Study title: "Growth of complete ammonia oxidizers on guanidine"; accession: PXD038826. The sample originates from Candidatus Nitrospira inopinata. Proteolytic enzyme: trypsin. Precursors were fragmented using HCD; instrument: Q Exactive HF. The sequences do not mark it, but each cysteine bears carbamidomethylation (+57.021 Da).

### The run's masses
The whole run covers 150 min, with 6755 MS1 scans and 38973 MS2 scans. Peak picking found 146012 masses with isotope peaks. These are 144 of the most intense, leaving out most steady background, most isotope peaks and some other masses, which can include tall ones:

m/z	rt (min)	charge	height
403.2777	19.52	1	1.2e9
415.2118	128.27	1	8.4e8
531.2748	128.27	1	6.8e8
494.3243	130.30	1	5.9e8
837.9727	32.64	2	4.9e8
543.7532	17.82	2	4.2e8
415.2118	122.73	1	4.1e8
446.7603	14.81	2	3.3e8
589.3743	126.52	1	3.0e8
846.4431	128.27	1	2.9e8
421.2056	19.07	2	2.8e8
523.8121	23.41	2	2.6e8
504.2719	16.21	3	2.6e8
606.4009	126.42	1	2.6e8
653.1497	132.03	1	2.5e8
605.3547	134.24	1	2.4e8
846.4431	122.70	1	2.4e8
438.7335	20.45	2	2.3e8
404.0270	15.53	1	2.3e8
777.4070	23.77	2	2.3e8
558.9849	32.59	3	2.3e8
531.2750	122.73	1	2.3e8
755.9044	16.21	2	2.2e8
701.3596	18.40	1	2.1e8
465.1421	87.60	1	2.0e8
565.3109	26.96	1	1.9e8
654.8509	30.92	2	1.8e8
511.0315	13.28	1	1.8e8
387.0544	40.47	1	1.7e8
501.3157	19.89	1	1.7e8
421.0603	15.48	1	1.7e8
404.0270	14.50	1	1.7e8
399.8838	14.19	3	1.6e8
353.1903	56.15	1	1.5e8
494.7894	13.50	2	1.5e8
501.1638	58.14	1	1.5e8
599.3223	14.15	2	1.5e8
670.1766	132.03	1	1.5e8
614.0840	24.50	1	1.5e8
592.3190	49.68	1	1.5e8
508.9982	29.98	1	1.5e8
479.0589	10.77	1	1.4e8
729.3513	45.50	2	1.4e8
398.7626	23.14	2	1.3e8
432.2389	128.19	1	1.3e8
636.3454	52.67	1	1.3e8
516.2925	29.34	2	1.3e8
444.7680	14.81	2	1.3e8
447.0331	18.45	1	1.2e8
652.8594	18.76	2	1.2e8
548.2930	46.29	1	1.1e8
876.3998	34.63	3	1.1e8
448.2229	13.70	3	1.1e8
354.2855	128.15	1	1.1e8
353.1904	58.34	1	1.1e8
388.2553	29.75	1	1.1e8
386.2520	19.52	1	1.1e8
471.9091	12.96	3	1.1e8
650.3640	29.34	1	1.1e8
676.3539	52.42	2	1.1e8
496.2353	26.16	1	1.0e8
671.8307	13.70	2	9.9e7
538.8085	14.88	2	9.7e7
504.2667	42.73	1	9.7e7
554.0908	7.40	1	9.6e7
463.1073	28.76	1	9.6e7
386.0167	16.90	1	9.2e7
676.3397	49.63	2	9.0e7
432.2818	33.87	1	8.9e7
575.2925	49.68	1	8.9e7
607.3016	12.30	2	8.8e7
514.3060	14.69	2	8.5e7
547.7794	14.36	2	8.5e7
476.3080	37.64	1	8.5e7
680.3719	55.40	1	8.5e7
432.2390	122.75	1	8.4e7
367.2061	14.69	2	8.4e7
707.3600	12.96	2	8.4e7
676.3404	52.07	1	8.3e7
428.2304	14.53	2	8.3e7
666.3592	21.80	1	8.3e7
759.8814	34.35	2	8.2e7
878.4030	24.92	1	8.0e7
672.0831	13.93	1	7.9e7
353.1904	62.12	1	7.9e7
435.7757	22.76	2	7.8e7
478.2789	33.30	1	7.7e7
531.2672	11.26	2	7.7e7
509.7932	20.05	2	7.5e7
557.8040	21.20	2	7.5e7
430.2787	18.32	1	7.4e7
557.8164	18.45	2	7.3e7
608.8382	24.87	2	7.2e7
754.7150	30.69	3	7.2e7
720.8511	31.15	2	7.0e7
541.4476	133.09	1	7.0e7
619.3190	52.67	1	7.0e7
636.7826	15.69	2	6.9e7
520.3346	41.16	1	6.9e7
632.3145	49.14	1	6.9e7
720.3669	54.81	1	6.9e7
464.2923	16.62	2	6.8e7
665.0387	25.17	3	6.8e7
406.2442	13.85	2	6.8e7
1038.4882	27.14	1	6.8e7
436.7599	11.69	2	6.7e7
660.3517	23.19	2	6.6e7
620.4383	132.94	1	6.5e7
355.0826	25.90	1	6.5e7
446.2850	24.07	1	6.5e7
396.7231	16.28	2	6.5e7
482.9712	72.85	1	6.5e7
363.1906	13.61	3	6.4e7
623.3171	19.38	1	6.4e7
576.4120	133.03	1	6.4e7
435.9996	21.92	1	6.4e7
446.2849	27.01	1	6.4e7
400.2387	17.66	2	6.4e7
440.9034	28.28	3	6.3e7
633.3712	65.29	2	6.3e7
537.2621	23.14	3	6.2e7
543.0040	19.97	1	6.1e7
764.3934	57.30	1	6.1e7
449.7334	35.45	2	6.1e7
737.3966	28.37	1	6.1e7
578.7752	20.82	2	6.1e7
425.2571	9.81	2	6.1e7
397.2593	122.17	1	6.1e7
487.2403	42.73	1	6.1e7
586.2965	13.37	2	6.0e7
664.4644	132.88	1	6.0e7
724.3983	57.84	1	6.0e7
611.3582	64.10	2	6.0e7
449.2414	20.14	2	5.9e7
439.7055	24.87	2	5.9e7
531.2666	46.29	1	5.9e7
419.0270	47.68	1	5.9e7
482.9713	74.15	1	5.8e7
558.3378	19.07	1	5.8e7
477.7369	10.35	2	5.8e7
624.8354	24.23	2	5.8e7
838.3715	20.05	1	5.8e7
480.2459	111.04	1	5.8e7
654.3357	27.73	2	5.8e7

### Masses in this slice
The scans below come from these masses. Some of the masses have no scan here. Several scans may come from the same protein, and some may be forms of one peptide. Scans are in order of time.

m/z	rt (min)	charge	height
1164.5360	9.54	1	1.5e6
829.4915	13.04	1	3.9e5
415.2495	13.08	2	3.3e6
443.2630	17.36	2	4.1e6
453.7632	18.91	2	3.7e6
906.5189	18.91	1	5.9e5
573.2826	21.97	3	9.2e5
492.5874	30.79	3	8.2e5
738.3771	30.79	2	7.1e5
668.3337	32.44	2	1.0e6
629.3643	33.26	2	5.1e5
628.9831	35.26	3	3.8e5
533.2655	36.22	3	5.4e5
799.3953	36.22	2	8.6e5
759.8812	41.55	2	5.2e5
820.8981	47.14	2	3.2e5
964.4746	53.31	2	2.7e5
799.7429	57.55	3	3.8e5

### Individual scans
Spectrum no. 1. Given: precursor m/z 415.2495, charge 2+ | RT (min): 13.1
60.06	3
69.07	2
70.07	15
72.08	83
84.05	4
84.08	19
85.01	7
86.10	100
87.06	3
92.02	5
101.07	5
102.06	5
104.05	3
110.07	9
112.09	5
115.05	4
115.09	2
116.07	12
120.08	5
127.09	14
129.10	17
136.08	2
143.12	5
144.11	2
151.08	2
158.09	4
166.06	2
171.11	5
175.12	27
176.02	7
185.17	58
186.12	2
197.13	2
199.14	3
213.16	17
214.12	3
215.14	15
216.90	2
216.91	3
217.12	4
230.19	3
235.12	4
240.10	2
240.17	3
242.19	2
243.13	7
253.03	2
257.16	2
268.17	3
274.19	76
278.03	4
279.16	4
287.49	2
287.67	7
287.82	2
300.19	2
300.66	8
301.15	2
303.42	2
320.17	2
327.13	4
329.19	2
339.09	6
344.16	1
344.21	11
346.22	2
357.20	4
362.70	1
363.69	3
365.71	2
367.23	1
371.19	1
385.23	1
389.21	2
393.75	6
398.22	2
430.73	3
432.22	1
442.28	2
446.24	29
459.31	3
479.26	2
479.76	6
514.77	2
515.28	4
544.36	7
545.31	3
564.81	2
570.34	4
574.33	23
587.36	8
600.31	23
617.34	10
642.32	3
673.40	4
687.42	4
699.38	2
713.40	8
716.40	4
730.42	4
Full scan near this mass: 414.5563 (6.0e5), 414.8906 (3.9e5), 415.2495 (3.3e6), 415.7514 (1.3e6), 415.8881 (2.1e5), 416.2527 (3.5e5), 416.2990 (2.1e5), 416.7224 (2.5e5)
Explained peaks:
72.08  imm V
86.10  imm L/I
112.09  imm R-NH3
158.09  y1-NH3
175.12  y1
185.17  a2
213.16  b2
257.16  y2-NH3
274.19  y2
300.66  y5-NH3²⁺
344.16  int. K(carb)GD
357.20  y6-NH3²⁺
365.71  y6²⁺
367.23  b3-NH3
389.21  y3
446.24  y4
600.31  y5-NH3
617.34  y5
713.40  y6-NH3
730.42  y6
Peptide: VLK(carb)GDVR, 0.85
Protein: Alcohol dehydrogenase, NADP-dependent (adhC, A0A0S4KQ73, Candidatus Nitrospira)

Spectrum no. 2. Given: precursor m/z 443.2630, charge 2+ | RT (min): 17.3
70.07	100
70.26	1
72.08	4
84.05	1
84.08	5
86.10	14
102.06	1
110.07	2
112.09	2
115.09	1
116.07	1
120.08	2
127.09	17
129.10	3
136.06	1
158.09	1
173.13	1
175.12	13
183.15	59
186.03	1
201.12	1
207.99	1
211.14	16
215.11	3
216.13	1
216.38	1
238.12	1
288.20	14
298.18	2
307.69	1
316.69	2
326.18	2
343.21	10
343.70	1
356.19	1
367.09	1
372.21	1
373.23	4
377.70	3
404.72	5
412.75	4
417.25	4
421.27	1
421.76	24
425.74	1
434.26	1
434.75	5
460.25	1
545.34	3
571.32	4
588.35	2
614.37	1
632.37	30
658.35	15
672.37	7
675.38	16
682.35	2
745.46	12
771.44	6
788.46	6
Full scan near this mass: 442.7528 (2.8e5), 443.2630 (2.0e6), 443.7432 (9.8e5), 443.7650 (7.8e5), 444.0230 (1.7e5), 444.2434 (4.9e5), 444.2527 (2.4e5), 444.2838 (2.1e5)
Explained peaks: none
Peptide: none found

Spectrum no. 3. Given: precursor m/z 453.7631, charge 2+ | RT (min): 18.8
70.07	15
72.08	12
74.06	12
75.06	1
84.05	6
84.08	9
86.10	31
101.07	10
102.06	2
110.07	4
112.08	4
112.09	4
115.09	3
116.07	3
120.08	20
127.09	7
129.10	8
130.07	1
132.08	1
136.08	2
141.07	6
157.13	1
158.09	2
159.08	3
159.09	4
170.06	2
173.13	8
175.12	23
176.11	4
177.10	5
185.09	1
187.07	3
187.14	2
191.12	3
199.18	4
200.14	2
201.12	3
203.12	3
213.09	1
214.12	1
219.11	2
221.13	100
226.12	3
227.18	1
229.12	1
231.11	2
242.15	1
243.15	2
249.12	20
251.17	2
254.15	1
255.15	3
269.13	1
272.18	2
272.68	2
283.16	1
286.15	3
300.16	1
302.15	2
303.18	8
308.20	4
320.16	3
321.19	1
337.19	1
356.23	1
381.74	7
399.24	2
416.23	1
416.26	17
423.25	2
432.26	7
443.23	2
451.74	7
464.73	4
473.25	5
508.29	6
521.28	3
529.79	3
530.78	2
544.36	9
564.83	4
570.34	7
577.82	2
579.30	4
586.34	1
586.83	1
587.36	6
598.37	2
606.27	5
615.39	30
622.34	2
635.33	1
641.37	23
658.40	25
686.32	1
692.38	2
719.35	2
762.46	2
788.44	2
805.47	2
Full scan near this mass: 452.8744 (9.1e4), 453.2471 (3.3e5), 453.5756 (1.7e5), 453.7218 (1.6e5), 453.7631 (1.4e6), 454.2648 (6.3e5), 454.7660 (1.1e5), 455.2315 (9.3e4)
Explained peaks:
74.06  a1
84.05  imm Q-NH3
86.10  imm L/I
101.07  imm Q
112.09  imm R-NH3
120.08  imm F
158.09  y1-NH3
175.12  y1
191.12  int. FA-CO
219.11  int. FA
221.13  a2
231.11  b2-H2O
242.15  int. LQ
243.15  int. AK(carb)
249.12  b2
286.15  y2-NH3
302.15  b3-H2O
303.18  y2
320.16  b3
321.19  y5-NH3²⁺
356.23  int. AK(carb)L
399.24  y3-NH3
416.26  y3
473.25  b4-H2O
570.34  y4-NH3
586.34  b5-H2O
587.36  y4
641.37  y5-NH3
658.40  y5
788.44  y6-NH3
805.47  y6
Peptide: TFAK(carb)LQR, 0.90
Protein: Alcohol dehydrogenase, NADP-dependent (adhC, A0A0S4KQ73, Candidatus Nitrospira)

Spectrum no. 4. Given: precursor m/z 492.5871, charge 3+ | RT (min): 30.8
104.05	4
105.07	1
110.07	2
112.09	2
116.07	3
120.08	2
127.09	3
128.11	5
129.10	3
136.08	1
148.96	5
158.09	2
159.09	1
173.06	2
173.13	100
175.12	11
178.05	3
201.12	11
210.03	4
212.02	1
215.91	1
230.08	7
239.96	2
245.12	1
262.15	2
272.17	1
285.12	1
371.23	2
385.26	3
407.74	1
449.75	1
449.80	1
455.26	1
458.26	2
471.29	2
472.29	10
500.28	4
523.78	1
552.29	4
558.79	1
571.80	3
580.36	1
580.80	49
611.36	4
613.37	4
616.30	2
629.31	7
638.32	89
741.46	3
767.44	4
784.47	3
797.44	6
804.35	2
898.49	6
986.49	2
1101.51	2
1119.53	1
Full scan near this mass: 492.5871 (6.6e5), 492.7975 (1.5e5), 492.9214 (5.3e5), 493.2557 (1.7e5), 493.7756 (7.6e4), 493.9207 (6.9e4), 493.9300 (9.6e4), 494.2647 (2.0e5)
Explained peaks:
104.05  imm M
112.09  imm R-NH3
158.09  y1-NH3
159.09  imm W
173.06  int. DG
173.13  a2
175.12  y1
201.12  b2
230.08  int. DGG
245.12  y2-NH3
262.15  y2
407.74  y6²⁺
449.75  y7-NH3²⁺
455.26  y4-NH3
458.26  y7²⁺
472.29  y4
523.78  y8²⁺
552.29  y9²⁺
571.80  y10-H2O²⁺
580.80  y10²⁺
611.36  y5-NH3
629.31  y11-H2O²⁺
638.32  y11²⁺
797.44  y6-NH3
898.49  y7-NH3
1101.51  b10
Peptide: SIDGGMTWRPISR, 0.99
Protein: Photosynthesis system II assembly factor Ycf48/Hcf136-like domain-containing protein (NITINOP_2796, A0A0S4KX13, Candidatus Nitrospira)

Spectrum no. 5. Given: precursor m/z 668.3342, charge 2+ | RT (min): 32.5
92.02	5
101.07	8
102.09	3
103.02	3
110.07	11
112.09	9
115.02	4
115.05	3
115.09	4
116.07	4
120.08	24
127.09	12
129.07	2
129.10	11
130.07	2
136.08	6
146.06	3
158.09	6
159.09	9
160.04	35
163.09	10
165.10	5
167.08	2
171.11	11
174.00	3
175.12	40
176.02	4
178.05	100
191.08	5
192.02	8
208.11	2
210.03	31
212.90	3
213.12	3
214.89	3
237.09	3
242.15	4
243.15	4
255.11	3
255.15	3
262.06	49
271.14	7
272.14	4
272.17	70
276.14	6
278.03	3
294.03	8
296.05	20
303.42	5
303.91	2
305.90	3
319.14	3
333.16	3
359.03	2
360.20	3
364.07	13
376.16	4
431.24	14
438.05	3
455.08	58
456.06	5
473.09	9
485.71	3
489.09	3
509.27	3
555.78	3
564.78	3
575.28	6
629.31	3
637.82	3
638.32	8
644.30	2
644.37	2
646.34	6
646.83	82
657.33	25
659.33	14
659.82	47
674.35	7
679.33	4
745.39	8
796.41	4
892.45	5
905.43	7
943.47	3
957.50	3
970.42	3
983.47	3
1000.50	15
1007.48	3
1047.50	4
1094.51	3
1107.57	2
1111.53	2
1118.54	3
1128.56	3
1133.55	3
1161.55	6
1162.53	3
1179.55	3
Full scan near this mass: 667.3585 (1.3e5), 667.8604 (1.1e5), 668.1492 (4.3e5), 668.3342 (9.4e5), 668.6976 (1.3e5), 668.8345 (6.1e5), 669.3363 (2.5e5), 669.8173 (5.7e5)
Explained peaks:
112.09  imm R-NH3
120.08  imm F
158.09  y1-NH3
171.11  b2
175.12  y1
242.15  b3
255.15  y2-NH3
272.17  y2
575.28  y5
659.33  prec-H2O²⁺
659.82  prec-NH3²⁺
674.35  y6
745.39  y7
892.45  y8
1007.48  y9
1094.51  y10
1133.55  a12
1161.55  b12
Peptide: LGASDFAVTSDPR, 0.99
Protein: Alcohol dehydrogenase, NADP-dependent (adhC, A0A0S4KQ73, Candidatus Nitrospira)

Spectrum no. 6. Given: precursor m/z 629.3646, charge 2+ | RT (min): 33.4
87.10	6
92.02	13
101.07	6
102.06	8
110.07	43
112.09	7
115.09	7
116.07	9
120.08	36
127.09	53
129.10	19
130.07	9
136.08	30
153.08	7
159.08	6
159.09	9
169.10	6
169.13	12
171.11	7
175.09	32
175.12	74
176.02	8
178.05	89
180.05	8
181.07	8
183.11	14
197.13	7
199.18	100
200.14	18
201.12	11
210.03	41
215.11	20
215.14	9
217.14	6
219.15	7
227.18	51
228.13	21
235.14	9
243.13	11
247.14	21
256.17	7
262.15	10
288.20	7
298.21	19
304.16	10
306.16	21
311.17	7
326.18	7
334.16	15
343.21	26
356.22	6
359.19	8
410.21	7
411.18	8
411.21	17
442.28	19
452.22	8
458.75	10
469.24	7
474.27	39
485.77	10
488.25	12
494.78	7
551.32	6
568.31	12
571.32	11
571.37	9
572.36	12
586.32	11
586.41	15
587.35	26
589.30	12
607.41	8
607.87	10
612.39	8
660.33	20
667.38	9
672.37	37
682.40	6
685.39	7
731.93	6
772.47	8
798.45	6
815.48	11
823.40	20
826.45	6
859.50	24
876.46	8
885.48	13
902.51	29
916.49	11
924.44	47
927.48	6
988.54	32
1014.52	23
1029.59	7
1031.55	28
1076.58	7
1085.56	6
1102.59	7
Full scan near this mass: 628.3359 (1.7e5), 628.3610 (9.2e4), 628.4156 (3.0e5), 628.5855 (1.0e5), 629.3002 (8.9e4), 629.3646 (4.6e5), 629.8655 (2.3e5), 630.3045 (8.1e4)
Explained peaks:
102.06  imm E
112.09  imm R-NH3
175.12  y1
199.18  a2
227.18  b2
304.16  y2
356.22  b3
474.27  y4
587.35  y5
798.45  y7-NH3
815.48  y7
885.48  y8-NH3
902.51  y8
1014.52  y9-NH3
1031.55  y9
Peptide: LLESGK(carb)LGIER, 0.90
Protein: DUF748 domain-containing protein (NITINOP_2924, A0A0S4KXK6, Candidatus Nitrospira)

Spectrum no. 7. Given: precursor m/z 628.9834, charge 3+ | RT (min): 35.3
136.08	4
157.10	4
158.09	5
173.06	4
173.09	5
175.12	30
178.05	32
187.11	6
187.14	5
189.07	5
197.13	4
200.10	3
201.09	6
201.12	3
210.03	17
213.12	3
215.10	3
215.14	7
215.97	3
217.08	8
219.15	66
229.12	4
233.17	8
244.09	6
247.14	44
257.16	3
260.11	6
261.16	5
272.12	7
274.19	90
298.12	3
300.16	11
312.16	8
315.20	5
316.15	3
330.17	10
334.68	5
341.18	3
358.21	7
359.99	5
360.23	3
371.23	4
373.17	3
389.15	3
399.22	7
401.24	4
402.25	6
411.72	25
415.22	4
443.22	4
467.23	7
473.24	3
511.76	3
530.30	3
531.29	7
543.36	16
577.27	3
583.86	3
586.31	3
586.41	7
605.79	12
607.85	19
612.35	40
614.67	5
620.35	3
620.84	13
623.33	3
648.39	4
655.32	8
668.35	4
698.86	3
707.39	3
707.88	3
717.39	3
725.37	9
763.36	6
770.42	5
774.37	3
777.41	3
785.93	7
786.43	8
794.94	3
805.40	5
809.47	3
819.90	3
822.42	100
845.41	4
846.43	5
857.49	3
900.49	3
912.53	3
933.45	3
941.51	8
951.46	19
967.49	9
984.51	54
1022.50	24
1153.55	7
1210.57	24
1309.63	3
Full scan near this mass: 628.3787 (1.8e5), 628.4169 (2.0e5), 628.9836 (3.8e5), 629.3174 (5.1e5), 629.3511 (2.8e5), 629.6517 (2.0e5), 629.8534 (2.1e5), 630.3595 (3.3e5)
Explained peaks:
157.10  int. VG
158.09  y1-NH3
173.09  int. AE-CO
175.12  y1
187.11  int. DV-CO
187.14  int. LT-CO
189.07  int. GM
197.13  int. LT-H2O
201.09  int. AE
215.10  int. DV
215.14  int. LT
217.08  int. TD
219.15  a2
233.17  int. FL-CO
247.14  b2
257.16  y2-NH3
260.11  int. GMA
261.16  int. FL
272.12  int. DVG
274.19  y2
312.16  int. LTD-H2O
316.15  int. TDV
330.17  int. LTD
334.68  y5²⁺
360.23  b3
373.17  int. TDVG
389.15  int. GMAE
402.25  y3
411.72  y7²⁺
467.23  y8-H2O²⁺
511.76  y9²⁺
531.29  y4
577.27  y10²⁺
605.79  y11²⁺
655.32  y12²⁺
668.35  y5
725.37  y6
763.36  y14²⁺
805.40  y7-NH3
819.90  y15²⁺
822.42  y7
933.45  y8-H2O
951.46  y8
1022.50  y9
1153.55  y10
1210.57  y11
1309.63  y12
Peptide: VFLTDVGMAEPGHEQVR, 0.99
Protein: DUF748 domain-containing protein (NITINOP_2924, A0A0S4KXK6, Candidatus Nitrospira)

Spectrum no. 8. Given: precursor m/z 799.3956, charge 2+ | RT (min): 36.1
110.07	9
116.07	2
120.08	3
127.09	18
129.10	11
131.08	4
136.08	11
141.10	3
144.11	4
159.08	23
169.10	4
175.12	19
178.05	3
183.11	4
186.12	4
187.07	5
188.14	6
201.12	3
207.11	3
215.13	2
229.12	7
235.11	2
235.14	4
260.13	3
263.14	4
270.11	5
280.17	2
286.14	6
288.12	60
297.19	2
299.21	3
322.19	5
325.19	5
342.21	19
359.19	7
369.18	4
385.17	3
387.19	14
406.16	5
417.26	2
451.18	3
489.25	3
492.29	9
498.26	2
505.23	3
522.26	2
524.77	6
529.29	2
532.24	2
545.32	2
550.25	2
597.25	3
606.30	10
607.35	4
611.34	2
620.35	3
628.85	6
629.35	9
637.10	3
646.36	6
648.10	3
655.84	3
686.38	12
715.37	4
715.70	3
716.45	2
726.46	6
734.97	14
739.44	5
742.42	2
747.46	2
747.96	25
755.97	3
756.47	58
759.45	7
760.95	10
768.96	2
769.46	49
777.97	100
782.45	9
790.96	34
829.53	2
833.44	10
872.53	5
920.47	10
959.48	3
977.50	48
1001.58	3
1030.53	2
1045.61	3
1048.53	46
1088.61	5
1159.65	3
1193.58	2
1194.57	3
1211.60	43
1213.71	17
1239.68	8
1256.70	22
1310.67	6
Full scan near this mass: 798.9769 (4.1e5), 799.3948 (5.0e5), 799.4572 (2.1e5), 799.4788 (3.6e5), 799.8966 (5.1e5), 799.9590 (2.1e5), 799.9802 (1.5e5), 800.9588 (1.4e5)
Explained peaks:
110.07  imm H
120.08  imm F
131.08  a2
136.08  imm Y
159.08  b2
175.12  y1
260.13  a3
270.11  b3-H2O
286.14  int. GEV
288.12  b3
322.19  y2
359.19  a4
369.18  b4-H2O
387.19  b4
489.25  y9²⁺
492.29  y4
522.26  a5
524.77  y10²⁺
532.24  b5-H2O
550.25  b5
606.30  y11²⁺
629.35  y5
655.84  y12²⁺
686.38  y6
833.44  y7
920.47  y8
959.48  y9-H2O
977.50  y9
1030.53  y10-H2O
1048.53  y10
1193.58  y11-H2O
1194.57  y11-NH3
1211.60  y11
1310.67  y12
Peptide: TGEVYAGSFGHGIFR, 0.99
Protein: Photosynthesis system II assembly factor Ycf48/Hcf136-like domain-containing protein (NITINOP_2796, A0A0S4KX13, Candidatus Nitrospira)

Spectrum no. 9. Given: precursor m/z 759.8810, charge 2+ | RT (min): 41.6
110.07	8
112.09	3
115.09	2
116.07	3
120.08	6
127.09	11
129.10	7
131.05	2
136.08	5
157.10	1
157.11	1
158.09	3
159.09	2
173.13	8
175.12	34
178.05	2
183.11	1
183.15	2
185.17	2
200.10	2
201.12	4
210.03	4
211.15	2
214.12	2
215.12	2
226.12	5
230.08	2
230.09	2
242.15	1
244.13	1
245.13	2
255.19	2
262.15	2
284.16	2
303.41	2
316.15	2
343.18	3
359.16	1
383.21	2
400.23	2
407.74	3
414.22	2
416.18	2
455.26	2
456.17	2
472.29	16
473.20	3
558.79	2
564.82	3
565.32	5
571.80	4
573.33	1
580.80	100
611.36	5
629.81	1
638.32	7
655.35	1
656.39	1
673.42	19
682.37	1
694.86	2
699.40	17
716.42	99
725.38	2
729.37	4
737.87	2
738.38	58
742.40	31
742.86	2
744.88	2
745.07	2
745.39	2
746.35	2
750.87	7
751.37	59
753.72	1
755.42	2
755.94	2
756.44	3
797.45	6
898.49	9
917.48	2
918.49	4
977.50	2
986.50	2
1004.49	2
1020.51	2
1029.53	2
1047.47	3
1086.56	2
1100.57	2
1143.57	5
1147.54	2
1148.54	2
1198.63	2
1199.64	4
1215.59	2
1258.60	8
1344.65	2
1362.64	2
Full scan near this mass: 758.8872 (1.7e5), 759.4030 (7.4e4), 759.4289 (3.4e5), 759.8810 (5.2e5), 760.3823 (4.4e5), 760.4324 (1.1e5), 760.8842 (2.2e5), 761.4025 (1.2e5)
Against scan 4, the neutral mass is about 43.01 Da heavier. Shared peaks include that scan's y1, y2, y4, y6²⁺, y10²⁺ and y11²⁺. Shifted by that mass: that scan's b2 to 244.13.
Explained peaks:
112.09  imm R-NH3
131.05  b1
157.11  y1-H2O
158.09  y1-NH3
159.09  imm W
173.13  int. IS-CO
175.12  y1
183.11  int. IS-H2O
183.15  int. PI-CO
201.12  int. IS
211.15  int. PI
226.12  b2-H2O
230.08  int. DGG
244.13  b2
245.13  y2-NH3
262.15  y2
359.16  b3
407.74  y6²⁺
416.18  b4
455.26  y4-NH3
472.29  y4
473.20  b5
571.80  y10-H2O²⁺
580.80  y10²⁺
611.36  y5-NH3
629.81  y11-NH3²⁺
638.32  y11²⁺
694.86  y12²⁺
750.87  prec-H2O²⁺
751.37  prec-NH3²⁺
797.45  y6-NH3
898.49  y7-NH3
1029.53  y8-NH3
1047.47  b9
1086.56  y9-NH3
1143.57  y10-NH3
1258.60  y11-NH3
1344.65  b12
Peptide: (carb)-SIDGGMTWRPISR, 0.90
Protein: Photosynthesis system II assembly factor Ycf48/Hcf136-like domain-containing protein (NITINOP_2796, A0A0S4KX13, Candidatus Nitrospira)

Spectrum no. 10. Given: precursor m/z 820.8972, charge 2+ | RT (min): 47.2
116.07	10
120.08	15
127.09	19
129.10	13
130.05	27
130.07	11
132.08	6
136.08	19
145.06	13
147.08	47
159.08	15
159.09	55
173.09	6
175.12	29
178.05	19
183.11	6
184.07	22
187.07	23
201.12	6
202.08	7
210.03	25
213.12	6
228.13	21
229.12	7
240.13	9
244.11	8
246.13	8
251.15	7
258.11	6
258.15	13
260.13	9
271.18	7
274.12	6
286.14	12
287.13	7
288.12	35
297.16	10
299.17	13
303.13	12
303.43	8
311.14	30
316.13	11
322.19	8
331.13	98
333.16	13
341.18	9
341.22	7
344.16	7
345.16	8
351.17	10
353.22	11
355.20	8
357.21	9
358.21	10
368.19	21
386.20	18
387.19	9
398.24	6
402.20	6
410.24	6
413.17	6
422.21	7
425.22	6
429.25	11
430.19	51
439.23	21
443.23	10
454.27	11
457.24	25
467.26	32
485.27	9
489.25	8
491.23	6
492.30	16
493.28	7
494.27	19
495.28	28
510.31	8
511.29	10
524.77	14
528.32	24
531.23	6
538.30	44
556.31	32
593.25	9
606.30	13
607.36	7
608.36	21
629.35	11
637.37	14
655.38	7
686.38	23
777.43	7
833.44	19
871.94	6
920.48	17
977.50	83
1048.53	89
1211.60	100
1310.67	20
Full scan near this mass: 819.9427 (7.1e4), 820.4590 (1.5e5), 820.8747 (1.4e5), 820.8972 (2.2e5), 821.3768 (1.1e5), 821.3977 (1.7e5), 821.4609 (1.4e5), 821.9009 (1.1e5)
Against scan 8, this peptide measures about 43.00 Da heavier. Shared peaks include scan 8's y8, y9, y9²⁺, y10, y10²⁺, y11, y11²⁺ and y12. Shifted by that mass: scan 8's b2 to 202.08, b3 to 331.13, b4 to 430.19, b5 to 593.25.
Explained peaks:
120.08  imm F
136.08  imm Y
145.06  b1
175.12  y1
184.07  b2-H2O
202.08  b2
286.14  int. GEV
303.13  a3
322.19  y2
331.13  b3
402.20  a4
430.19  b4
489.25  y9²⁺
492.30  y4
524.77  y10²⁺
593.25  b5
606.30  y11²⁺
629.35  y5
686.38  y6
833.44  y7
920.48  y8
977.50  y9
1048.53  y10
1211.60  y11
1310.67  y12
Peptide: (carb)-TGEVYAGSFGHGIFR, 0.90
Protein: Photosynthesis system II assembly factor Ycf48/Hcf136-like domain-containing protein (NITINOP_2796, A0A0S4KX13, Candidatus Nitrospira)

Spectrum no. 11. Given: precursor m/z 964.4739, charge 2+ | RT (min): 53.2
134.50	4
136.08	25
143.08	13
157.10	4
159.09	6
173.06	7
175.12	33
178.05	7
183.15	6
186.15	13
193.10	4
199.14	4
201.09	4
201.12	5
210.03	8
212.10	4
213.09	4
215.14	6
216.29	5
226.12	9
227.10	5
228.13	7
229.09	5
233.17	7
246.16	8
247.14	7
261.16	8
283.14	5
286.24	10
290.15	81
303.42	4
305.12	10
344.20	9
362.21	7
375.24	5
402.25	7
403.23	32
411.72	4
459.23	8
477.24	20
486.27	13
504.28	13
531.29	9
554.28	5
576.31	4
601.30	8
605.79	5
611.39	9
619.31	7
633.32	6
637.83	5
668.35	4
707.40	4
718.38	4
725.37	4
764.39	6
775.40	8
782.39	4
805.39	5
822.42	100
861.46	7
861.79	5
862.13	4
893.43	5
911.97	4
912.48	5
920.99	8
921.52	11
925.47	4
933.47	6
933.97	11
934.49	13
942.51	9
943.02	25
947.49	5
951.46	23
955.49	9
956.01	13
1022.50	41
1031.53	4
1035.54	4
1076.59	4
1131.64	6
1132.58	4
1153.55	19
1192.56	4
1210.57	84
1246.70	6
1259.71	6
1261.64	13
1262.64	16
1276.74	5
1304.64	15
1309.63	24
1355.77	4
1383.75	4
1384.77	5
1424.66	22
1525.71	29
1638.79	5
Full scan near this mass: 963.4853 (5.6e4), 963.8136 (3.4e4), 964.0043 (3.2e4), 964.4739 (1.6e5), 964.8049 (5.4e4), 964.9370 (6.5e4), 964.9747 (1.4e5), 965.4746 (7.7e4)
Against scan 7, the neutral mass is about 43.00 Da heavier. The peaks in common include that scan's y6, y7, y8, y9, y10, y11, y11²⁺ and y12. Shifted by that mass: scan 7's b2 to 290.15, b3 to 403.23.
Explained peaks:
143.08  b1
157.10  int. VG
175.12  y1
201.09  int. AE
215.14  int. LT
227.10  int. EP
228.13  int. QV
233.17  int. FL-CO
261.16  int. FL
290.15  b2
344.20  int. FLT-H2O
362.21  int. FLT
375.24  a3
402.25  y3
403.23  b3
477.24  int. FLTD
486.27  b4-H2O
504.28  b4
531.29  y4
601.30  b5-H2O
605.79  y11²⁺
619.31  b5
668.35  y5
718.38  b6
725.37  y6
775.40  b7
805.39  y7-NH3
822.42  y7
893.43  y16²⁺
951.46  y8
1022.50  y9
1153.55  y10
1192.56  y11-H2O
1210.57  y11
1309.63  y12
1424.66  y13
1525.71  y14
1638.79  y15
Peptide: (carb)-VFLTDVGMAEPGHEQVR, 0.90
Protein: DUF748 domain-containing protein (NITINOP_2924, A0A0S4KXK6, Candidatus Nitrospira)

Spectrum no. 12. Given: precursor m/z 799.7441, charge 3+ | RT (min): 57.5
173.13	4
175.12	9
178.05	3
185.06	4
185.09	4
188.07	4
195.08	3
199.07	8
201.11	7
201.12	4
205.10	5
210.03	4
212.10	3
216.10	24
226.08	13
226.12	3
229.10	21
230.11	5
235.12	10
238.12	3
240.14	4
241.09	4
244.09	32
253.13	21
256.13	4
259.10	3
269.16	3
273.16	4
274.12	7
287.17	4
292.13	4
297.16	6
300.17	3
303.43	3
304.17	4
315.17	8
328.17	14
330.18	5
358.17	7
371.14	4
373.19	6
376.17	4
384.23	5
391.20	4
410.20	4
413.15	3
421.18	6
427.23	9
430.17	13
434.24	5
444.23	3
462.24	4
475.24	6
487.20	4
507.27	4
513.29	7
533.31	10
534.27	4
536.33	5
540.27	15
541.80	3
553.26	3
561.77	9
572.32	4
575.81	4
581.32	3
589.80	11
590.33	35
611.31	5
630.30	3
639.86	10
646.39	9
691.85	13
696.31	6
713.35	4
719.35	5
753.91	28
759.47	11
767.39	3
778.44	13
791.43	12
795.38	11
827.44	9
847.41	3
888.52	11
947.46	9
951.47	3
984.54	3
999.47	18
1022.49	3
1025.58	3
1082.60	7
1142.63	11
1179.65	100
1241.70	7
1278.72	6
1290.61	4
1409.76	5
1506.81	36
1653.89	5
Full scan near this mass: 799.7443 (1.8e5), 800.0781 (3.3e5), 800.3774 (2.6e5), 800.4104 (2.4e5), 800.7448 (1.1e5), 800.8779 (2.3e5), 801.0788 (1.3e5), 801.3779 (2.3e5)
Explained peaks:
173.13  int. SL-CO
175.12  y1
201.11  int. PM-CO
201.12  int. SL
216.10  a2
226.08  b2-H2O
229.10  int. PM
244.09  b2
315.17  int. GGSL
328.17  int. PMV
376.17  int. FPM
413.15  b3-NH3
421.18  int. PGHE
430.17  b3
475.24  int. FPMV
487.20  b4
513.29  y9²⁺
533.31  y5
534.27  int. PGHEI
541.80  y10²⁺
581.32  y11-H2O²⁺
590.33  y11²⁺
639.86  y12²⁺
646.39  y6
753.91  y14²⁺
759.47  y7
827.44  y15²⁺
888.52  y8
1025.58  y9
1082.60  y10
1179.65  y11
1278.72  y12
1409.76  y13
1506.81  y14
1653.89  y15
Peptide: NEWGGSLFPMVPGHEIIGTVTR, 0.99
Protein: Alcohol dehydrogenase, NADP-dependent (adhC, A0A0S4KQ73, Candidatus Nitrospira)

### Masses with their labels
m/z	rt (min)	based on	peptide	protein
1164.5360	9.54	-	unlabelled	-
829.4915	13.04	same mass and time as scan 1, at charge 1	VLK(carb)GDVR	adhC
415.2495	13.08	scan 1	VLK(carb)GDVR	adhC
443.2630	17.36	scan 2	unlabelled	-
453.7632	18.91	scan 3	TFAK(carb)LQR	adhC
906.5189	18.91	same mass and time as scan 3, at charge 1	TFAK(carb)LQR	adhC
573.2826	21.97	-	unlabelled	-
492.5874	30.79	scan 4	SIDGGMTWRPISR	Photosynthesis system II assembly factor Ycf48/Hcf136-like domain-containing protein (A0A0S4KX13)
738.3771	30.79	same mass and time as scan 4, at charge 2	SIDGGMTWRPISR	Photosynthesis system II assembly factor Ycf48/Hcf136-like domain-containing protein (A0A0S4KX13)
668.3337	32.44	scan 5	LGASDFAVTSDPR	adhC
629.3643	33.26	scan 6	LLESGK(carb)LGIER	DUF748 domain-containing protein (A0A0S4KXK6)
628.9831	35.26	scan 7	VFLTDVGMAEPGHEQVR	DUF748 domain-containing protein (A0A0S4KXK6)
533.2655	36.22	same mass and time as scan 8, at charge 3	TGEVYAGSFGHGIFR	Photosynthesis system II assembly factor Ycf48/Hcf136-like domain-containing protein (A0A0S4KX13)
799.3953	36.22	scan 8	TGEVYAGSFGHGIFR	Photosynthesis system II assembly factor Ycf48/Hcf136-like domain-containing protein (A0A0S4KX13)
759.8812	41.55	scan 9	(carb)-SIDGGMTWRPISR	Photosynthesis system II assembly factor Ycf48/Hcf136-like domain-containing protein (A0A0S4KX13)
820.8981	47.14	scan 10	(carb)-TGEVYAGSFGHGIFR	Photosynthesis system II assembly factor Ycf48/Hcf136-like domain-containing protein (A0A0S4KX13)
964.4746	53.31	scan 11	(carb)-VFLTDVGMAEPGHEQVR	DUF748 domain-containing protein (A0A0S4KXK6)
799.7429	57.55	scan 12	NEWGGSLFPMVPGHEIIGTVTR	adhC

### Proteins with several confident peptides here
- Scans 1, 3, 5 and 12: 4 peptides of Alcohol dehydrogenase, NADP-dependent (adhC, A0A0S4KQ73, Candidatus Nitrospira). These scans cover residues 50-71, 217-236 and 330-336 of its 347 residues.
- Scans 4, 8, 9 and 10: 2 peptides of Photosynthesis system II assembly factor Ycf48/Hcf136-like domain-containing protein (NITINOP_2796, A0A0S4KX13, Candidatus Nitrospira). These scans cover residues 64-78 and 251-263 of its 358 residues.
- Scans 6, 7 and 11: 2 peptides of DUF748 domain-containing protein (NITINOP_2924, A0A0S4KXK6, Candidatus Nitrospira). These scans cover residues 949-976 of its 985 residues.